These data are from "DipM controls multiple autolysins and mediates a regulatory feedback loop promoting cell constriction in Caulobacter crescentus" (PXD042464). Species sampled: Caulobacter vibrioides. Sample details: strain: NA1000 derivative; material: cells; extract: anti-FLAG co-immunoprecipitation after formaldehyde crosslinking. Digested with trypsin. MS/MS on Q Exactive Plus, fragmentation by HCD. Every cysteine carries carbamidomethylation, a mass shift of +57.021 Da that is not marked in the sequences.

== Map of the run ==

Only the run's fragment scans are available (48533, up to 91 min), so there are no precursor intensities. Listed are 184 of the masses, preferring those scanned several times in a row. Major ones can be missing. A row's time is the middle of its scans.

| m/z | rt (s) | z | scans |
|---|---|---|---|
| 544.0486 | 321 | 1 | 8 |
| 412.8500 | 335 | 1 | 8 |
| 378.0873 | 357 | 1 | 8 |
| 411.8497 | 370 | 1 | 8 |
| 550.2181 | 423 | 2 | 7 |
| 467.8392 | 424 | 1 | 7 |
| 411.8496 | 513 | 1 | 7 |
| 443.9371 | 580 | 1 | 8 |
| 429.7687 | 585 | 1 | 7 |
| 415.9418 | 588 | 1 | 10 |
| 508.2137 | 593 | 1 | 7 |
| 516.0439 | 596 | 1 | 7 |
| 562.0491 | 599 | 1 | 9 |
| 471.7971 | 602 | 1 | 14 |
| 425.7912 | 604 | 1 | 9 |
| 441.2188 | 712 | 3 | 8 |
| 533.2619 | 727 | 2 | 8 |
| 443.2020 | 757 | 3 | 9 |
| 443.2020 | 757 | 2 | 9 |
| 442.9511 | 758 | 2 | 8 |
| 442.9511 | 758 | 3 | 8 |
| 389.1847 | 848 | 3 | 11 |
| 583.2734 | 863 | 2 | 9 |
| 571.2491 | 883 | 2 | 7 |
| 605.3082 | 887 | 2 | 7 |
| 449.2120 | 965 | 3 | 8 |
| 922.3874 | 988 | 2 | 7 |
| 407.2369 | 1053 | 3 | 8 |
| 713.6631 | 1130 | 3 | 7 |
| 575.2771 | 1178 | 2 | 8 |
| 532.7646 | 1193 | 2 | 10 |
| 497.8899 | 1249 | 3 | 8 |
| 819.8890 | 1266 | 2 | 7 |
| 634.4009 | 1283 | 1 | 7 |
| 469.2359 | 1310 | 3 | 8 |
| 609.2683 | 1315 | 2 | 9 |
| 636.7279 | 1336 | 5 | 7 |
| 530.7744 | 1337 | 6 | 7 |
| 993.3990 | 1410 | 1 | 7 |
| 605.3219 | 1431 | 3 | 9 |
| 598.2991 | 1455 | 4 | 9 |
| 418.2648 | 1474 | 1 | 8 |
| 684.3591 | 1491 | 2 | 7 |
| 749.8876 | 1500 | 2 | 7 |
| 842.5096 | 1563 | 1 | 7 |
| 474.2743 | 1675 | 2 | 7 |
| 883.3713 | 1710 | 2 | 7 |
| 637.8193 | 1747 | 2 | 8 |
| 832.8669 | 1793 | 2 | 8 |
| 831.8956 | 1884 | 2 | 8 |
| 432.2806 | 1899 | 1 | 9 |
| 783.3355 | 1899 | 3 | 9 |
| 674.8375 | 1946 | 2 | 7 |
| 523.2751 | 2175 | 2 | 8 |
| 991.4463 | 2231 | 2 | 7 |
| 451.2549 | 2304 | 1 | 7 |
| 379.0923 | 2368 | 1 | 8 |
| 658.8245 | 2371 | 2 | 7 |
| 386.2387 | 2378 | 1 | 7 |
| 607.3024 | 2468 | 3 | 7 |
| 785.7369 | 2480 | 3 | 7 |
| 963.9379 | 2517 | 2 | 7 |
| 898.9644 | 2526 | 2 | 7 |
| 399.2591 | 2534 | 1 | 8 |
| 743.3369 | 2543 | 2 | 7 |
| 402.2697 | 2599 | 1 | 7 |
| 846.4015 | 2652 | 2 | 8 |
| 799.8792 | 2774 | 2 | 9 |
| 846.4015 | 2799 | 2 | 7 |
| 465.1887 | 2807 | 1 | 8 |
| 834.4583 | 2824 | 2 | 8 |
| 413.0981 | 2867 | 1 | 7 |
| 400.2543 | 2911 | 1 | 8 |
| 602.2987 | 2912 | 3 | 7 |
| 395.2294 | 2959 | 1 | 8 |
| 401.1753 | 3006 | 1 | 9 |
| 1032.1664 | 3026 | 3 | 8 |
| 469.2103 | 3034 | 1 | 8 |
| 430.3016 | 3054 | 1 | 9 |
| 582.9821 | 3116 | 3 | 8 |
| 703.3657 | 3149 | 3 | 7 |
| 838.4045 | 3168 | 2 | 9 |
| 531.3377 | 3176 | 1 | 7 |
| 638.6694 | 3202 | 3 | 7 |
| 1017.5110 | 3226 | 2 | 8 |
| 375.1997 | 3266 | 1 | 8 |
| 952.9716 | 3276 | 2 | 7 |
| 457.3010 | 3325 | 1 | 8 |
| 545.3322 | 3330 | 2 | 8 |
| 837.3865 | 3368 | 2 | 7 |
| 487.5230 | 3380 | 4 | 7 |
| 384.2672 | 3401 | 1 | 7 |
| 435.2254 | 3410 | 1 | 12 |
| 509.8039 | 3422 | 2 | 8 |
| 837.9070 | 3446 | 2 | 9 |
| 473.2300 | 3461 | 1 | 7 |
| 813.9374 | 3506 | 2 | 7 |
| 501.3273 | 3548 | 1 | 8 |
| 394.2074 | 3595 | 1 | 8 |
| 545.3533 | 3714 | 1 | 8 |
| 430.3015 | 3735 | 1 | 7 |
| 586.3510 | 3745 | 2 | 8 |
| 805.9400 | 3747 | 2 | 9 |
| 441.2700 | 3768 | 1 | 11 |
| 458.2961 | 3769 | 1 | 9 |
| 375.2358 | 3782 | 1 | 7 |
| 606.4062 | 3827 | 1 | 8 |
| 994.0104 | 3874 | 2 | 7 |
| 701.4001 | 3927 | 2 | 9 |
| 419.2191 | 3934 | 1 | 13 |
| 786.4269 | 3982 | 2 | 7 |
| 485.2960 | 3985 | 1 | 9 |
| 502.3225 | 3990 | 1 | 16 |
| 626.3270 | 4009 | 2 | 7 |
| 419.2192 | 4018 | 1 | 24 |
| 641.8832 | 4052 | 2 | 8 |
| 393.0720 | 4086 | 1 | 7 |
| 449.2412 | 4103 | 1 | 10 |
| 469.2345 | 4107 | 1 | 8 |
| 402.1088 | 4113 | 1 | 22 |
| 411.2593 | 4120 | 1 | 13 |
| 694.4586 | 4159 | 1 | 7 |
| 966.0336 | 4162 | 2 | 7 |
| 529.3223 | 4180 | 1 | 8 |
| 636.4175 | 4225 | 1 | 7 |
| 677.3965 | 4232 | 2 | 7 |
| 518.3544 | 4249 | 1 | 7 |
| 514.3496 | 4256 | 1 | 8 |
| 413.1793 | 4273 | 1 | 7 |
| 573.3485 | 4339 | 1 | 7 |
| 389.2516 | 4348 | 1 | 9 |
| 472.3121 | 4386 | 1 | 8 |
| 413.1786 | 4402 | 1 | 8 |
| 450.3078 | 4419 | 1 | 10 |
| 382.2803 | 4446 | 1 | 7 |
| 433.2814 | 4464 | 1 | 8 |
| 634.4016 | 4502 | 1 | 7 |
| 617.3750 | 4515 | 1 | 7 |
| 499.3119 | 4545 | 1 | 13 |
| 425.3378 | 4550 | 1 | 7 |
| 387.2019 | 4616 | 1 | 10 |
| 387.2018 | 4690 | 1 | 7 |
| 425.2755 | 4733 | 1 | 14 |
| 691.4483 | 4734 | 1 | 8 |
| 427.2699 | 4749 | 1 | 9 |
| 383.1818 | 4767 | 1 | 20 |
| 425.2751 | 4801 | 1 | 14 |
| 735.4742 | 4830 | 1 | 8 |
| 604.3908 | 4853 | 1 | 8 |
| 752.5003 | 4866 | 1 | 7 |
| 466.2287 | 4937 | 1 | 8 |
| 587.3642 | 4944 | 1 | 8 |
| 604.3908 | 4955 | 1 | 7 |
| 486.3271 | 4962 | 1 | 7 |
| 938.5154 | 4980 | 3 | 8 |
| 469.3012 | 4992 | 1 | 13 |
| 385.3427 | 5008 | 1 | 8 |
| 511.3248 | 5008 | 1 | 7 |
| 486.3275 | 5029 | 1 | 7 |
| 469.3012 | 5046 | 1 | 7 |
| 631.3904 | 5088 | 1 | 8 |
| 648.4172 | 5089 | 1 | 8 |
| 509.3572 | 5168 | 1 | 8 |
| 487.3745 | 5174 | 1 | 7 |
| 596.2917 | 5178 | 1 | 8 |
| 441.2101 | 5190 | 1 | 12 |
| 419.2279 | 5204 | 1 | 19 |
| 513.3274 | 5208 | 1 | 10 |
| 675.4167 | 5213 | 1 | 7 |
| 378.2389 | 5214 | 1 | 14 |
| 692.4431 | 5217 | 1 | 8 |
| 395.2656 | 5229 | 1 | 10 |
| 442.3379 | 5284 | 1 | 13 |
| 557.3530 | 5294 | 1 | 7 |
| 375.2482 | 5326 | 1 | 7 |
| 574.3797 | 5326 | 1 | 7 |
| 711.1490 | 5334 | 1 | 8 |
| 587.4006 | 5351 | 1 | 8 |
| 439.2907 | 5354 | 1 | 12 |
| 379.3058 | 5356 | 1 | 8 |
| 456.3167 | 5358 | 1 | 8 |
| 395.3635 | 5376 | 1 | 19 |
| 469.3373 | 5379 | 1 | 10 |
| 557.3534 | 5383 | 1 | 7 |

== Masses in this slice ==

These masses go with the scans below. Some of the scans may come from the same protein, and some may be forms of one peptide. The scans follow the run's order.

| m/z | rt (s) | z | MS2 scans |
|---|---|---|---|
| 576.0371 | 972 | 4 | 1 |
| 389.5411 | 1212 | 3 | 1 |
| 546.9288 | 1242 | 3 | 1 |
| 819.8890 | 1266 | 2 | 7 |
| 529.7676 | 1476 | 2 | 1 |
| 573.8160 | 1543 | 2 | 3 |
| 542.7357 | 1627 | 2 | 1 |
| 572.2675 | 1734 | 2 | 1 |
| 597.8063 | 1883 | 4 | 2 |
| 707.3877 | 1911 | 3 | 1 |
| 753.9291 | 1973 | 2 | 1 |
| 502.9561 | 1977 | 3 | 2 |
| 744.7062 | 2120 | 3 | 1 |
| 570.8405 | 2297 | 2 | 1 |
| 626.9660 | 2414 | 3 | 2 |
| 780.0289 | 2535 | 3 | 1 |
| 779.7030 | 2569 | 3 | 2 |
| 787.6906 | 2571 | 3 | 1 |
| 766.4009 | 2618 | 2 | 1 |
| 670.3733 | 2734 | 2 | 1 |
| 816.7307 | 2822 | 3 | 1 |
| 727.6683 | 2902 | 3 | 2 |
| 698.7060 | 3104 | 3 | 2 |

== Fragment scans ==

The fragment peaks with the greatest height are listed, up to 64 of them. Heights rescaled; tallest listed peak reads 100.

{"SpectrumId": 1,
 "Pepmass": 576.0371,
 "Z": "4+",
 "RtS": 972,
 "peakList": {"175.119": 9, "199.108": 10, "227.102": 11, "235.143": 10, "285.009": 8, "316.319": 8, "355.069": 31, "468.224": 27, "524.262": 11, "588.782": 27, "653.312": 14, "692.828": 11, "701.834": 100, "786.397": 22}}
ID: SPSKTPSTIPEESETGVEGGRR - 0.90
Assigned peaks:
175.119  y1
199.108  internal-TP
227.102  internal-PE
468.224  y13^3+
524.262  y10^2+
588.782  y11^2+
653.312  y12^2+
692.828  y13-H2O^2+
701.834  y13^2+
786.397  b8

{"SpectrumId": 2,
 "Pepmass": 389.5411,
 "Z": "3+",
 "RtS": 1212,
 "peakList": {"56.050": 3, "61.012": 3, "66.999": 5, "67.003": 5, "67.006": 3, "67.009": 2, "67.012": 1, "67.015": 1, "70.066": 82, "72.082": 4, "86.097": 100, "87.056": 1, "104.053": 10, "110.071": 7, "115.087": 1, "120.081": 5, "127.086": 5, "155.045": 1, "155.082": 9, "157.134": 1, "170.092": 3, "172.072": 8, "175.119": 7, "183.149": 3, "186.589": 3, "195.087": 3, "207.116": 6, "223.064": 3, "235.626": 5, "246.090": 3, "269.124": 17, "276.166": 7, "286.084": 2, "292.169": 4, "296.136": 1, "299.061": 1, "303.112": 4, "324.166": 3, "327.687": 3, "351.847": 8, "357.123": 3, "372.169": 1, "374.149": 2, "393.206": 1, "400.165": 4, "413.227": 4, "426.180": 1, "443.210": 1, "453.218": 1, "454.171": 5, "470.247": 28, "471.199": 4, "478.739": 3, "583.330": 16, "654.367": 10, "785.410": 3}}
ID: LPGNMAIGHTR - 0.99
Assigned peaks:
70.066  P immonium
86.097  L/I immonium
87.056  N immonium
104.053  M immonium
110.071  H immonium
127.086  internal-PG-CO
155.082  internal-PG
172.072  internal-GN
175.119  y1
183.149  a2
195.087  internal-GH
207.116  y3^2+
235.626  y4^2+
246.090  internal-NM
269.124  internal-PGN
276.166  y2
292.169  y5^2+
296.136  internal-GHT
303.112  internal-GNM
327.687  y6^2+
351.847  y10^3+
374.149  internal-GNMA
393.206  y7^2+
400.165  internal-PGNM
413.227  y3
453.218  y4-NH3
470.247  y4
471.199  internal-PGNMA
478.739  y9^2+
583.330  y5
654.367  y6
785.410  y7

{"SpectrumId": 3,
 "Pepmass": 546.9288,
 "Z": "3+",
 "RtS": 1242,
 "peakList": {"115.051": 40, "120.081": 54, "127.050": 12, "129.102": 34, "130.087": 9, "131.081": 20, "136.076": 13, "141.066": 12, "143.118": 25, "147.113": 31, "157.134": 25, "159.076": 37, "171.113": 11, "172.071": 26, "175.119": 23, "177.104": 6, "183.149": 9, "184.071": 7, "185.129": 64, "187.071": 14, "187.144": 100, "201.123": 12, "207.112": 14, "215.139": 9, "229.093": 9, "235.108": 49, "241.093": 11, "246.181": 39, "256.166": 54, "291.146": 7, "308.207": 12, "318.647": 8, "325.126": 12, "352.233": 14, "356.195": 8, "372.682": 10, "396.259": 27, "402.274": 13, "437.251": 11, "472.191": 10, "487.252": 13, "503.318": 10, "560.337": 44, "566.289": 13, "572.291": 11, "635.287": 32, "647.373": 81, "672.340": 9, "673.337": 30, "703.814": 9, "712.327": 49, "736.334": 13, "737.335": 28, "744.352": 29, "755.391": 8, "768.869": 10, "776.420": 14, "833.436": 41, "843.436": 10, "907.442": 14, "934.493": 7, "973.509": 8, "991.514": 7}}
ID: GGGGGGFSAGTGESGTGVVK - 0.99
Assigned peaks:
115.051  b2
120.081  F immonium
129.102  y1-H2O
130.087  y1-NH3
147.113  y1
172.071  b3
229.093  b4
246.181  y2
256.166  internal-GVV
325.126  b6-H2O
402.274  y4
472.191  b7-H2O
487.252  y11-H2O^2+
503.318  y5
560.337  y6
566.289  y13-H2O^2+
647.373  y7
776.420  y8
833.436  y9
934.493  y10
973.509  y11-H2O
991.514  y11

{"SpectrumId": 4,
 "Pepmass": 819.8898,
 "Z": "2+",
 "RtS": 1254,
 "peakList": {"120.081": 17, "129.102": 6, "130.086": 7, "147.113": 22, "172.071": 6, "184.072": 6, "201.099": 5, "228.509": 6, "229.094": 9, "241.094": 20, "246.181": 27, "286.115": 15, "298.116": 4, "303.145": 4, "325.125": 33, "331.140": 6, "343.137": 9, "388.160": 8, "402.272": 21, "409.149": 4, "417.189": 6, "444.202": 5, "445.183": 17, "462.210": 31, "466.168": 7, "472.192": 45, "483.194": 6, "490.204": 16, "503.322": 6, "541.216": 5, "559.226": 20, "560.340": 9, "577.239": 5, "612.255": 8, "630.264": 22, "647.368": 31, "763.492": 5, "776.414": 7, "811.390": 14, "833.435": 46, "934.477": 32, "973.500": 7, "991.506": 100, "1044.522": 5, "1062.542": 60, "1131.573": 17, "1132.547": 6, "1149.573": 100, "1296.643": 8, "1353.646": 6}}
The same neutral mass as scan 3, in a different charge state and at about the same time. Recurring here: scan 3's y4, y5, y6, y7, y8, y9, y10 and y11.
ID: GGGGGGFSAGTGESGTGVVK - 0.99
Assigned peaks:
120.081  F immonium
129.102  y1-H2O
130.086  y1-NH3
147.113  y1
172.071  b3
201.099  a4
229.094  b4
246.181  y2
286.115  b5
325.125  b6-H2O
343.137  b6
402.272  y4
462.210  a7
472.192  b7-H2O
490.204  b7
503.322  y5
559.226  b8-H2O
560.340  y6
577.239  b8
630.264  b9-H2O
647.368  y7
776.414  y8
833.435  y9
934.477  y10
973.500  y11-H2O
991.506  y11
1044.522  y12-H2O
1062.542  y12
1131.573  y13-H2O
1132.547  y13-NH3
1149.573  y13
1296.643  y14

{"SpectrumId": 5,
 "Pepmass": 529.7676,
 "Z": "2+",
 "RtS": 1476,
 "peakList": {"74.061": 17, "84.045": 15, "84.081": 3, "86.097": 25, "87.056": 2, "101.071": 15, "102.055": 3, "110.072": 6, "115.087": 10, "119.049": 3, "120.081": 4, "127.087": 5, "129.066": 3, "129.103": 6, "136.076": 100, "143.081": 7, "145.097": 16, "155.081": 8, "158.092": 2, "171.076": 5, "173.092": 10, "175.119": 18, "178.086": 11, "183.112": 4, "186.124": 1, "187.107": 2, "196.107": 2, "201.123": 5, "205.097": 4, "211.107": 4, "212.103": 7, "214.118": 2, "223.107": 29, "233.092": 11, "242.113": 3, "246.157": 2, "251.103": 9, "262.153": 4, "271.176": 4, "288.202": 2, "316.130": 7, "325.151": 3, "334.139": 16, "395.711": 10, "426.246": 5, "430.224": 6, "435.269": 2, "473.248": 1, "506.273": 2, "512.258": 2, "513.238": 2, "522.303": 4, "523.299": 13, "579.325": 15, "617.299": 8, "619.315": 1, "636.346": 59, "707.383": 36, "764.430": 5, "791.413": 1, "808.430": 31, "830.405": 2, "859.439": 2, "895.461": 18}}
ID: YSTAGGSFIR - 0.99
Assigned peaks:
74.061  T immonium
86.097  L/I immonium
101.071  internal-AG-CO
120.081  F immonium
129.066  internal-AG
136.076  Y immonium
145.097  internal-TA-CO
155.081  internal-TA-H2O
158.092  y1-NH3
173.092  internal-TA
175.119  y1
223.107  a2
233.092  b2-H2O
251.103  b2
271.176  y2-NH3
288.202  y2
334.139  b3-H2O
395.711  y8-H2O^2+
435.269  y3
522.303  y4
579.325  y5
619.315  y6-NH3
636.346  y6
707.383  y7
808.430  y8
895.461  y9

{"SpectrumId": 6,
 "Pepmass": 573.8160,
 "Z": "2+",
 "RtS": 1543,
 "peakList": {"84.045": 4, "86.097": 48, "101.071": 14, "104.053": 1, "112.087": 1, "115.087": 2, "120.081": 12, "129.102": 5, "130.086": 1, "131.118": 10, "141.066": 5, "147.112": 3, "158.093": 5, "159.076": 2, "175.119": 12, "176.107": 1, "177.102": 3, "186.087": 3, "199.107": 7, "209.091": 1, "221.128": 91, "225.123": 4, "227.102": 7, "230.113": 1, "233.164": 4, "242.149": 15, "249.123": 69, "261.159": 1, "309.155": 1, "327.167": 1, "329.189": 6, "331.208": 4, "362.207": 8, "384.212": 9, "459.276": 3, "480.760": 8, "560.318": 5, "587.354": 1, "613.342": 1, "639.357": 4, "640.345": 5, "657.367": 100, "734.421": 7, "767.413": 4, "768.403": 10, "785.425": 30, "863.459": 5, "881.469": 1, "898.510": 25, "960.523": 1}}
ID: TFIQPTQGVR - 0.99
Assigned peaks:
84.045  Q-NH3 immonium
86.097  L/I immonium
101.071  Q immonium
112.087  R-NH3 immonium
120.081  F immonium
158.093  y1-NH3
175.119  y1
186.087  internal-QG
199.107  internal-PT
221.128  a2
230.113  internal-TQ
233.164  internal-FI-CO
242.149  internal-IQ
249.123  b2
261.159  internal-FI
309.155  internal-QPT-H2O
327.167  internal-QPT
329.189  y6^2+
331.208  y3
362.207  b3
384.212  y7-H2O^2+
560.318  y5
639.357  y6-H2O
640.345  y6-NH3
657.367  y6
767.413  y7-H2O
768.403  y7-NH3
785.425  y7
898.510  y8

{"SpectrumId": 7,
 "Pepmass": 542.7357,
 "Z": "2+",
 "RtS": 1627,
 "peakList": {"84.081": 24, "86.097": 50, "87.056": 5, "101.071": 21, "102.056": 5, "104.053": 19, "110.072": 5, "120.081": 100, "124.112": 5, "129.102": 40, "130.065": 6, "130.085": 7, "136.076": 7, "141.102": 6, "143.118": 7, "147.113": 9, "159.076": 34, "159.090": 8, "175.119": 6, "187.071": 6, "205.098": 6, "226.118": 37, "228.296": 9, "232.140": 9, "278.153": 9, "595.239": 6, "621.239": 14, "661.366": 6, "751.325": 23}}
ID: DAFGVDSDMK - 0.99
Assigned peaks:
84.081  K-NH3 immonium
104.053  M immonium
120.081  F immonium
129.102  y1-H2O
130.085  y1-NH3
147.113  y1
159.076  a2
187.071  b2
205.098  internal-FG
278.153  y2
595.239  y5
751.325  y7

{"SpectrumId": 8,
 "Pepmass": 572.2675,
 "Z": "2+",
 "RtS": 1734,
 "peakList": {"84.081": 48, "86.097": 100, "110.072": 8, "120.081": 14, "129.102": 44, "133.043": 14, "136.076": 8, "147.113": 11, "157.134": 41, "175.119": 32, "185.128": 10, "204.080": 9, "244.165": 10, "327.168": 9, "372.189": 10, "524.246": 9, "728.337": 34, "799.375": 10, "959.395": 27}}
ID: AICAGFAYDR - 0.99
Assigned peaks:
86.097  L/I immonium
120.081  F immonium
133.043  C(cam) immonium
136.076  Y immonium
157.134  a2
175.119  y1
185.128  b2
524.246  y4
728.337  y6
799.375  y7
959.395  y8

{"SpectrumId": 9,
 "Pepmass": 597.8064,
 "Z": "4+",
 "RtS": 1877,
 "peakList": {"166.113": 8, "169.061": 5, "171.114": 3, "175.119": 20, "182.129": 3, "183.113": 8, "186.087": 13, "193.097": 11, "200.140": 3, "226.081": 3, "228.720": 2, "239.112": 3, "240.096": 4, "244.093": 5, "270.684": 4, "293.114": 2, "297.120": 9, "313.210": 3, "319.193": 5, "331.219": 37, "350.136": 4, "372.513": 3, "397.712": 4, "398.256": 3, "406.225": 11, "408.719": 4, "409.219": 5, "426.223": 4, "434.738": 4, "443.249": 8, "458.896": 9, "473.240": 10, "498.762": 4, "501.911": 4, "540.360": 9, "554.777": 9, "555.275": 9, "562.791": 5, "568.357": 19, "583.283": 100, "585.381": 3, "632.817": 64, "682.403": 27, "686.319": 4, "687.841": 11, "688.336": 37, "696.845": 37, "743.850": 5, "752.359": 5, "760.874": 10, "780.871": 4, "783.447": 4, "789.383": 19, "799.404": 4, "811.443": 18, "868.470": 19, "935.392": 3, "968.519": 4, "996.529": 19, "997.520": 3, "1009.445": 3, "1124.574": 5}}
ID: AGLRGLNEGQQVGYELEQDRR - 0.99
Assigned peaks:
166.113  y2^2+
171.114  internal-GL
175.119  y1
186.087  internal-GQ
226.081  internal-NE-H2O
244.093  internal-NE
293.114  internal-YE
313.210  y2-H2O
331.219  y2
350.136  internal-GYE
397.712  b8-NH3^2+
398.256  b4
406.225  b8^2+
408.719  y6^2+
426.223  b9-NH3^2+
434.738  b9^2+
473.240  y7^2+
498.762  b10^2+
540.360  a6
554.777  y8^2+
555.275  y8^2+ isotope
562.791  b11^2+
568.357  b6
583.283  y9^2+
632.817  y10^2+
682.403  b7
686.319  y5-NH3
687.841  y11-H2O^2+
688.336  y11-NH3^2+
696.845  y11^2+
752.359  y12-NH3^2+
760.874  y12^2+
780.871  y13-NH3^2+
783.447  a8
789.383  y13^2+
799.404  y6-NH3
811.443  b8
868.470  b9
996.529  b10
1124.574  b11

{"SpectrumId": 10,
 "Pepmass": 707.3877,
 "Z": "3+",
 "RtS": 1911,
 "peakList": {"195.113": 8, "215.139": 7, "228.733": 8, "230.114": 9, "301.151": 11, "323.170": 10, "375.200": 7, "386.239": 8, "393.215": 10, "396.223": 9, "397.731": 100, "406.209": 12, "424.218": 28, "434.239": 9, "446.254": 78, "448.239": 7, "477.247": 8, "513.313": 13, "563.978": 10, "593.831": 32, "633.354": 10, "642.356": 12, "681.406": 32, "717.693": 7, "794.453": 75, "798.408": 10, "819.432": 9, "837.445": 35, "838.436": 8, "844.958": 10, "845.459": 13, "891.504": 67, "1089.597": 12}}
ID: LTGAAPPQTPPPTPP(ox)PAPLQR - 0.40
Assigned peaks:
195.113  internal-PP
215.139  b2
230.114  internal-QT
301.151  internal-TGAA
323.170  internal-PPQ
393.215  internal-TPPP
396.223  b5-H2O
397.731  y7^2+
424.218  internal-PPQT
446.254  y8^2+
513.313  y4
593.831  y11^2+
633.354  y12-H2O^2+
642.356  y12^2+
681.406  y6
794.453  y7
819.432  b9-H2O
837.445  b9
844.958  y16-H2O^2+
845.459  y16-NH3^2+
891.504  y8
1089.597  y10

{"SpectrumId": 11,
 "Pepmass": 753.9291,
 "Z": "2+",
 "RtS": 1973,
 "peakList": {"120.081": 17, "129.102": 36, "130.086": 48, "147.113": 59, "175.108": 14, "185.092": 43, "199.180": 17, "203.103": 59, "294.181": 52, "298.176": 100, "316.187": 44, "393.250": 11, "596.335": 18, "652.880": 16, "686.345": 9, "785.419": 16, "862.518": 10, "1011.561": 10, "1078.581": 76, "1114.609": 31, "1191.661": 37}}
ID: TTLLSEQNKVVFK - 0.99
Assigned peaks:
120.081  F immonium
129.102  y1-H2O
130.086  y1-NH3
147.113  y1
175.108  a2
185.092  b2-H2O
203.103  b2
294.181  y2
298.176  b3-H2O
316.187  b3
393.250  y3
596.335  y10^2+
652.880  y11^2+
862.518  y7
1078.581  y9
1114.609  b10
1191.661  y10

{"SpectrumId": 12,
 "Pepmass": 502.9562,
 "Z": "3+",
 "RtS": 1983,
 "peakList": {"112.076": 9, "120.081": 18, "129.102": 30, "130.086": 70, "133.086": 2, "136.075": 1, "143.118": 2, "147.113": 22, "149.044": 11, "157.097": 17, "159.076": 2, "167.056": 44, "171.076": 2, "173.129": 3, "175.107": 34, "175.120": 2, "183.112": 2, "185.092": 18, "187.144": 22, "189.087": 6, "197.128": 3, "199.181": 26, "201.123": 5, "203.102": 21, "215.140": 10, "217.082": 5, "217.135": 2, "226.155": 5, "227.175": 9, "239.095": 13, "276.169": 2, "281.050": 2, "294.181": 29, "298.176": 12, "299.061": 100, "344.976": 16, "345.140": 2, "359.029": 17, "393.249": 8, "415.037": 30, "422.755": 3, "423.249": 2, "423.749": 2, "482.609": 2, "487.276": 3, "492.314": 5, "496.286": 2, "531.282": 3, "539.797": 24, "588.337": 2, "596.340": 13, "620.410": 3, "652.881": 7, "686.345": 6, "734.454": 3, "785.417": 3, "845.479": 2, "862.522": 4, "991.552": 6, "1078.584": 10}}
Same neutral mass as scan 11, in a different charge state and at about the same time. Recurring here: scan 11's b2, y1, y2, y3, y7, y9, y10^2+ and y11^2+.
ID: TTLLSEQNKVVFK - 0.99
Assigned peaks:
120.081  F immonium
129.102  y1-H2O
130.086  y1-NH3
147.113  y1
173.129  internal-LS-CO
175.107  a2
183.112  internal-LS-H2O
185.092  b2-H2O
187.144  internal-TL-CO
189.087  internal-SE-CO
197.128  y3^2+
199.181  internal-LL-CO
201.123  internal-LS
203.102  b2
215.140  internal-TL
217.082  internal-SE
227.175  internal-LL
276.169  y2-H2O
294.181  y2
298.176  b3-H2O
345.140  internal-SEQ
393.249  y3
423.249  y7-NH3^2+
487.276  y8-H2O^2+
492.314  y4
496.286  y8^2+
531.282  y9-NH3^2+
539.797  y9^2+
596.340  y10^2+
620.410  y5
652.881  y11^2+
734.454  y6
862.522  y7
991.552  y8
1078.584  y9

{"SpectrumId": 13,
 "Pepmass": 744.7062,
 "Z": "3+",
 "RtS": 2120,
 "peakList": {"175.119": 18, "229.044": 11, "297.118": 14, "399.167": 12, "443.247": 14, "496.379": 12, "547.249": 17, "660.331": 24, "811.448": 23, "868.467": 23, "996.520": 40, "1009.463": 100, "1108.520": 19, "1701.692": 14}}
Relative to scan 9, this peptide measures about 156.10 Da lighter. Shared peaks include that scan's b8, b9, b10 and y1.
ID: AGLRGLNEGQQVGYELEQDR - 0.90
Assigned peaks:
175.119  y1
547.249  y4
660.331  y5
811.448  b8
868.467  b9
996.520  b10
1009.463  y8
1108.520  y9

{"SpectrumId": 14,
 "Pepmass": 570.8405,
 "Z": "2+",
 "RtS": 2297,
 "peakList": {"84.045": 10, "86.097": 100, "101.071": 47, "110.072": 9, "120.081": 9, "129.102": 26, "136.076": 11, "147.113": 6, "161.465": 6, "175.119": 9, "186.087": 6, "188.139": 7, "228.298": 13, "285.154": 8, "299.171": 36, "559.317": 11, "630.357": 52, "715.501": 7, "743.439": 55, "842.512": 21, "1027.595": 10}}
ID: IGQVLALEAAR - 0.99
Assigned peaks:
84.045  E-H2O immonium
86.097  L/I immonium
101.071  Q immonium
175.119  y1
186.087  internal-GQ
285.154  internal-GQV
299.171  b3
559.317  y5
630.357  y6
743.439  y7
842.512  y8
1027.595  y10

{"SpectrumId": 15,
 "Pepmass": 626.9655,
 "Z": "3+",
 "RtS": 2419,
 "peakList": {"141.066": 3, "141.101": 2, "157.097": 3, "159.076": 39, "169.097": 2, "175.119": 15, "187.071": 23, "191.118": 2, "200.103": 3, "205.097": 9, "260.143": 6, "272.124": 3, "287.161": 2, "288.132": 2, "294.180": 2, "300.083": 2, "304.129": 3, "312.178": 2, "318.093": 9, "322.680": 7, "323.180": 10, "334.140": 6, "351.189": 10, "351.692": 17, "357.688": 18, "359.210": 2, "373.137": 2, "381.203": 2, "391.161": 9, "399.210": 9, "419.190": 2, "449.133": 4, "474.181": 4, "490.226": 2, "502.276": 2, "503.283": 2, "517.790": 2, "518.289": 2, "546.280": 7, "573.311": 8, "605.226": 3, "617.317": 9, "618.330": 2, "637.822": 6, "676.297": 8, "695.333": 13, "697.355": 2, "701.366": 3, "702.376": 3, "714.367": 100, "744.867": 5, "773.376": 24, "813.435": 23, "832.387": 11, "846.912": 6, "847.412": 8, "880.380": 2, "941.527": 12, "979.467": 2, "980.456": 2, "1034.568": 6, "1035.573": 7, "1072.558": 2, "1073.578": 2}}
ID: DAFGVDSDMKVPAFSHR - 0.99
Assigned peaks:
141.101  internal-PA-CO
157.097  internal-GV
159.076  a2
169.097  internal-PA
175.119  y1
187.071  b2
205.097  internal-FG
260.143  internal-MK
272.124  internal-GVD
300.083  internal-DSD-H2O
312.178  y2
318.093  internal-DSD
334.140  b3
357.688  y6^2+
359.210  internal-MKV
381.203  y3-H2O
391.161  b4
399.210  y3
419.190  internal-FGVD
449.133  internal-DSDM
490.226  b5
546.280  y4
617.317  y5
637.822  y11^2+
695.333  y12^2+
714.367  y6
744.867  y13^2+
773.376  y14^2+
813.435  y7
846.912  y15^2+
847.412  y15^2+ isotope
941.527  y8

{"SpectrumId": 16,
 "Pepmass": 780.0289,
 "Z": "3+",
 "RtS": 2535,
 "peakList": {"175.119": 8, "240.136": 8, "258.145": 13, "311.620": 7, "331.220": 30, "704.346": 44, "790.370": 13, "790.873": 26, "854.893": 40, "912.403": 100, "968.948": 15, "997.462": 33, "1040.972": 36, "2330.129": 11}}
ID: SGLSGLN(deam)EGDQVAYELEEDRR - 0.90
Assigned peaks:
175.119  y1
240.136  b3-H2O
258.145  b3
331.220  y2
790.370  y13^2+
854.893  y14^2+
912.403  y15^2+
968.948  y16^2+
997.462  y17^2+
1040.972  y18^2+

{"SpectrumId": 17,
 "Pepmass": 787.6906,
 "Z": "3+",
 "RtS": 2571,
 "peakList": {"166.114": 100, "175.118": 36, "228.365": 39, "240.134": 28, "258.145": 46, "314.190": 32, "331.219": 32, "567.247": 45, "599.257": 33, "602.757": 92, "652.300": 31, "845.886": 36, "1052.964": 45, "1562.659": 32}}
ID: SGLSGLNEGDQVAYELEEDRR plus an aluminium ion in place of three protons (+23.958 Da), site not determined - 0.40
Assigned peaks:
166.114  y2^2+
175.118  y1
240.134  b3-H2O
258.145  b3
314.190  y2-NH3
331.219  y2
567.247  y8^2+
599.257  y4
602.757  y9^2+
652.300  y10^2+

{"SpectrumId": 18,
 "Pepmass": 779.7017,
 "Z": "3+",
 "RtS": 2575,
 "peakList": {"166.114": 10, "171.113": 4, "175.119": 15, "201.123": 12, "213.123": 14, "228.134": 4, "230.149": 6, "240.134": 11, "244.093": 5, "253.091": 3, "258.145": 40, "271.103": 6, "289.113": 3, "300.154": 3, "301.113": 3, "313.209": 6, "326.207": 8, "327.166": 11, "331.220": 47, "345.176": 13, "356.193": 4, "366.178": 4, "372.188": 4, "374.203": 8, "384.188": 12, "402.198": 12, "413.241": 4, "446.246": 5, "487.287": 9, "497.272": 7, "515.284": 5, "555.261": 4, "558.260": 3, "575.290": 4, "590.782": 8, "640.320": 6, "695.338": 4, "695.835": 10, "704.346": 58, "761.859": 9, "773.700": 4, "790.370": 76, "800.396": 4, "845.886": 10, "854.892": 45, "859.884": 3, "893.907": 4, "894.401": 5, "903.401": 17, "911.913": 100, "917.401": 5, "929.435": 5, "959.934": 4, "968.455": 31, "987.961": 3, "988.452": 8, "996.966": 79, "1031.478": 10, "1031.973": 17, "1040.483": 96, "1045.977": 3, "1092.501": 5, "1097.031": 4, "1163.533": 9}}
Compared with scan 16, this peptide measures about 0.98 Da lighter. The peaks in common include that scan's b3, y1, y2, y13^2+ and y14^2+. Shifted by that mass, divided by the ion's charge: that scan's y15^2+ to 911.913, y16^2+ to 968.455, y17^2+ to 996.966, y18^2+ to 1040.483.
ID: SGLSGLNEGDQVAYELEEDRR - 0.99
Assigned peaks:
166.114  y2^2+
171.113  internal-GL
175.119  y1
201.123  internal-LS
228.134  internal-LN
230.149  a3
240.134  b3-H2O
244.093  internal-NE
258.145  b3
301.113  internal-NEG
313.209  y2-H2O
327.166  b4-H2O
331.220  y2
345.176  b4
372.188  internal-SGLN
374.203  a5
384.188  b5-H2O
402.198  b5
446.246  y3
487.287  a6
497.272  b6-H2O
515.284  b6
555.261  y8^2+
558.260  y4-NH3
575.290  y4
590.782  y9^2+
640.320  y10^2+
695.338  y11-H2O^2+
695.835  y11-NH3^2+
761.859  y12^2+
773.700  prec-H2O^3+
790.370  y13^2+
800.396  y6-NH3
845.886  y14-H2O^2+
854.892  y14^2+
903.401  y15-NH3^2+
911.913  y15^2+
929.435  y7-NH3
959.934  y16-NH3^2+
968.455  y16^2+
987.961  y17-H2O^2+
988.452  y17-NH3^2+
996.966  y17^2+
1031.478  y18-H2O^2+
1031.973  y18-NH3^2+
1040.483  y18^2+
1092.501  y8-NH3
1097.031  y19^2+
1163.533  y9-NH3

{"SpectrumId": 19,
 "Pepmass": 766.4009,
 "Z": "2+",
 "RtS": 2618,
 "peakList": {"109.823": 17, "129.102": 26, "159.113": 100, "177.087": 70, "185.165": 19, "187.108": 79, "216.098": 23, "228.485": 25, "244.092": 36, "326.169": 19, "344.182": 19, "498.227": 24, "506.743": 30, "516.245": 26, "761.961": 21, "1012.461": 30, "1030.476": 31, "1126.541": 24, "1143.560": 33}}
ID: NETNDKQLSLLVSA - 0.90
Assigned peaks:
159.113  internal-VS-CO
177.087  y2
187.108  internal-VS
216.098  a2
244.092  b2
506.743  b9-H2O^2+
1012.461  b9-H2O
1030.476  b9
1126.541  b10-NH3
1143.560  b10

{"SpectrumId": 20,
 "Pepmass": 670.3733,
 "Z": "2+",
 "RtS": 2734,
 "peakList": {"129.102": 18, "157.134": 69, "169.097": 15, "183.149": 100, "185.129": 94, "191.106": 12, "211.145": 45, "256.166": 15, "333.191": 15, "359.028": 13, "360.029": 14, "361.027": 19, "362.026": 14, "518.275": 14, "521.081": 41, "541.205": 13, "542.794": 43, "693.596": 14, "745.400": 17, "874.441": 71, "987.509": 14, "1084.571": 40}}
ID: ALAPIEGAVGQWK - 0.99
Assigned peaks:
129.102  y1-H2O
157.134  a2
169.097  internal-AP
183.149  internal-PI-CO
185.129  b2
211.145  internal-PI
256.166  b3
333.191  y2
518.275  y4
542.794  y10^2+
745.400  y7
874.441  y8
1084.571  y10

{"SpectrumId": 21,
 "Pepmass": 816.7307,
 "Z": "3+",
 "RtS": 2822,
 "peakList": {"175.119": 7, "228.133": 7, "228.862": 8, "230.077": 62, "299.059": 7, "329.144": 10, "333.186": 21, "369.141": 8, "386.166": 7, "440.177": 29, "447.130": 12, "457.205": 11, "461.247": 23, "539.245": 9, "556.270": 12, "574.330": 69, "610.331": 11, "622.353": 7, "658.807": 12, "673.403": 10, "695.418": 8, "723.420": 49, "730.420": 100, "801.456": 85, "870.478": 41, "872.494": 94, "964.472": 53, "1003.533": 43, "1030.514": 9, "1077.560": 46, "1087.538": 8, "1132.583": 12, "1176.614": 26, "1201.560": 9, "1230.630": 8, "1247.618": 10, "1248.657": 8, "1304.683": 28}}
ID: SPRPTAIFCGNDEMAAGVLQSAR - 0.99
Assigned peaks:
175.119  y1
228.133  internal-AGV
333.186  y3
447.130  internal-CGND
461.247  y4
574.330  y5
610.331  b6
658.807  b12^2+
673.403  y6
695.418  a7
723.420  b7
730.420  y7
801.456  y8
870.478  b8
872.494  y9
1003.533  y10
1030.514  b9
1087.538  b10
1132.583  y11
1201.560  b11
1247.618  y12
Looks chimeric with: DNVGAVIFGQDQEIK/2 at m/z 816.92, with b2 230.077, b3 329.144, b4 386.166, b5 457.205, b6 556.270, y8 964.472, y9 1077.560, y12 1304.683

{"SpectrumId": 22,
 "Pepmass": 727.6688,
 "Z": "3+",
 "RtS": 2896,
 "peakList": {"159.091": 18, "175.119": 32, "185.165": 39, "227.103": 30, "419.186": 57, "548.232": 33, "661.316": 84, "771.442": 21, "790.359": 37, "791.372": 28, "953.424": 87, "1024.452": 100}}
ID: SGLSGLNEGDQVAYELEEDR - 0.90
Assigned peaks:
175.119  y1
419.186  y3
548.232  y4
661.316  y5
790.359  y6
953.424  y7
1024.452  y8

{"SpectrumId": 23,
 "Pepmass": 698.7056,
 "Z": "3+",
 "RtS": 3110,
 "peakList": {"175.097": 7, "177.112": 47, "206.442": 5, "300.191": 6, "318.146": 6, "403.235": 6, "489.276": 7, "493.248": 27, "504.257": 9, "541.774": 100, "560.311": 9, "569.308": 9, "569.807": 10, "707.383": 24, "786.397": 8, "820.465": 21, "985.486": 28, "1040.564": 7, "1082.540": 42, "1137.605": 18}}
ID: GVLSAEAASILPPGAQQPTMR - 0.60
Assigned peaks:
300.191  internal-VLS
493.248  y9^2+
504.257  y4
541.774  y10^2+
786.397  b9
985.486  y9
1082.540  y10

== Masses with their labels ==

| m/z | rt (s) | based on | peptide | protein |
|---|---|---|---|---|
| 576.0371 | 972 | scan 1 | SPSKTPSTIPEESETGVEGGRR | LacI-family transcriptional regulator (A0A0H3C7Q7) |
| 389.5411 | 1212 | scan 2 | LPGNMAIGHTR | purF |
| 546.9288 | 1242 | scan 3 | GGGGGGFSAGTGESGTGVVK | cspC |
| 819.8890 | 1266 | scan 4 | GGGGGGFSAGTGESGTGVVK | cspC |
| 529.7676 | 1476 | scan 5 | YSTAGGSFIR | purF |
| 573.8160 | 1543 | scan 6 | TFIQPTQGVR | purF |
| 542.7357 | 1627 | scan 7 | DAFGVDSDMK | Cobaltochelatase subunit CobS (A0A0H3CCB1) |
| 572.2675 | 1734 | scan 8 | AICAGFAYDR | Cobaltochelatase subunit CobS (A0A0H3CCB1) |
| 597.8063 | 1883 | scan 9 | AGLRGLNEGQQVGYELEQDRR | cspC |
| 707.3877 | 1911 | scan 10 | LTGAAPPQTPPPTPP(ox)PAPLQR (only a guess) | rsaD, if the peptide is right |
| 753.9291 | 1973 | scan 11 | TTLLSEQNKVVFK | rplW |
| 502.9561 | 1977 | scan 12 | TTLLSEQNKVVFK | rplW |
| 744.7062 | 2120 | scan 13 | AGLRGLNEGQQVGYELEQDR | cspC |
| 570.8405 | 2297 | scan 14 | IGQVLALEAAR | SDR pteridine reductase (A0A0H3C5D6) |
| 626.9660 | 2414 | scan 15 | DAFGVDSDMKVPAFSHR | Cobaltochelatase subunit CobS (A0A0H3CCB1) |
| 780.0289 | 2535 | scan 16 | SGLSGLN(deam)EGDQVAYELEEDRR | cspC |
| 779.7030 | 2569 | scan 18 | SGLSGLNEGDQVAYELEEDRR | cspC |
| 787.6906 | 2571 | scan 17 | SGLSGLNEGDQVAYELEEDRR with an aluminium ion in place of three protons (+23.958 Da); the site is not settled (only a guess) | cspC, if the peptide is right |
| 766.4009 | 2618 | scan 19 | NETNDKQLSLLVSA | purF |
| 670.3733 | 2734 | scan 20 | ALAPIEGAVGQWK | rsaD |
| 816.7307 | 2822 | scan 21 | SPRPTAIFCGNDEMAAGVLQSAR | LacI-family transcriptional regulator (A0A0H3C7Q7) |
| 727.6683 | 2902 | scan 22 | SGLSGLNEGDQVAYELEEDR | cspC |
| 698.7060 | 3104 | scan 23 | GVLSAEAASILPPGAQQPTMR (uncertain) | rsaD, if the peptide is right |

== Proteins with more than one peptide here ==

- Scans 1 and 21: 2 peptides of LacI-family transcriptional regulator (CCNA_01556, A0A0H3C7Q7). These scans cover residues 2-23 and 260-282 of its 357 residues.
- Scans 2, 5, 6 and 19: 4 peptides of Amidophosphoribosyltransferase (purF, A0A0H3C8U0). These scans cover residues 90-110, 339-348 and 487-500 of its 500 residues.
- Scans 3, 4, 9, 13, 16, 18 and 22: 5 peptides of Cold shock protein (cspC, D9HP82). These scans cover residues 37-57, 95-114 and 144-164 of its 176 residues. Scan 17 may belong here too.
- Scans 7, 8 and 15: 3 peptides of Cobaltochelatase subunit CobS (CCNA_03115, A0A0H3CCB1). These scans cover residues 27-43 and 63-72 of its 336 residues.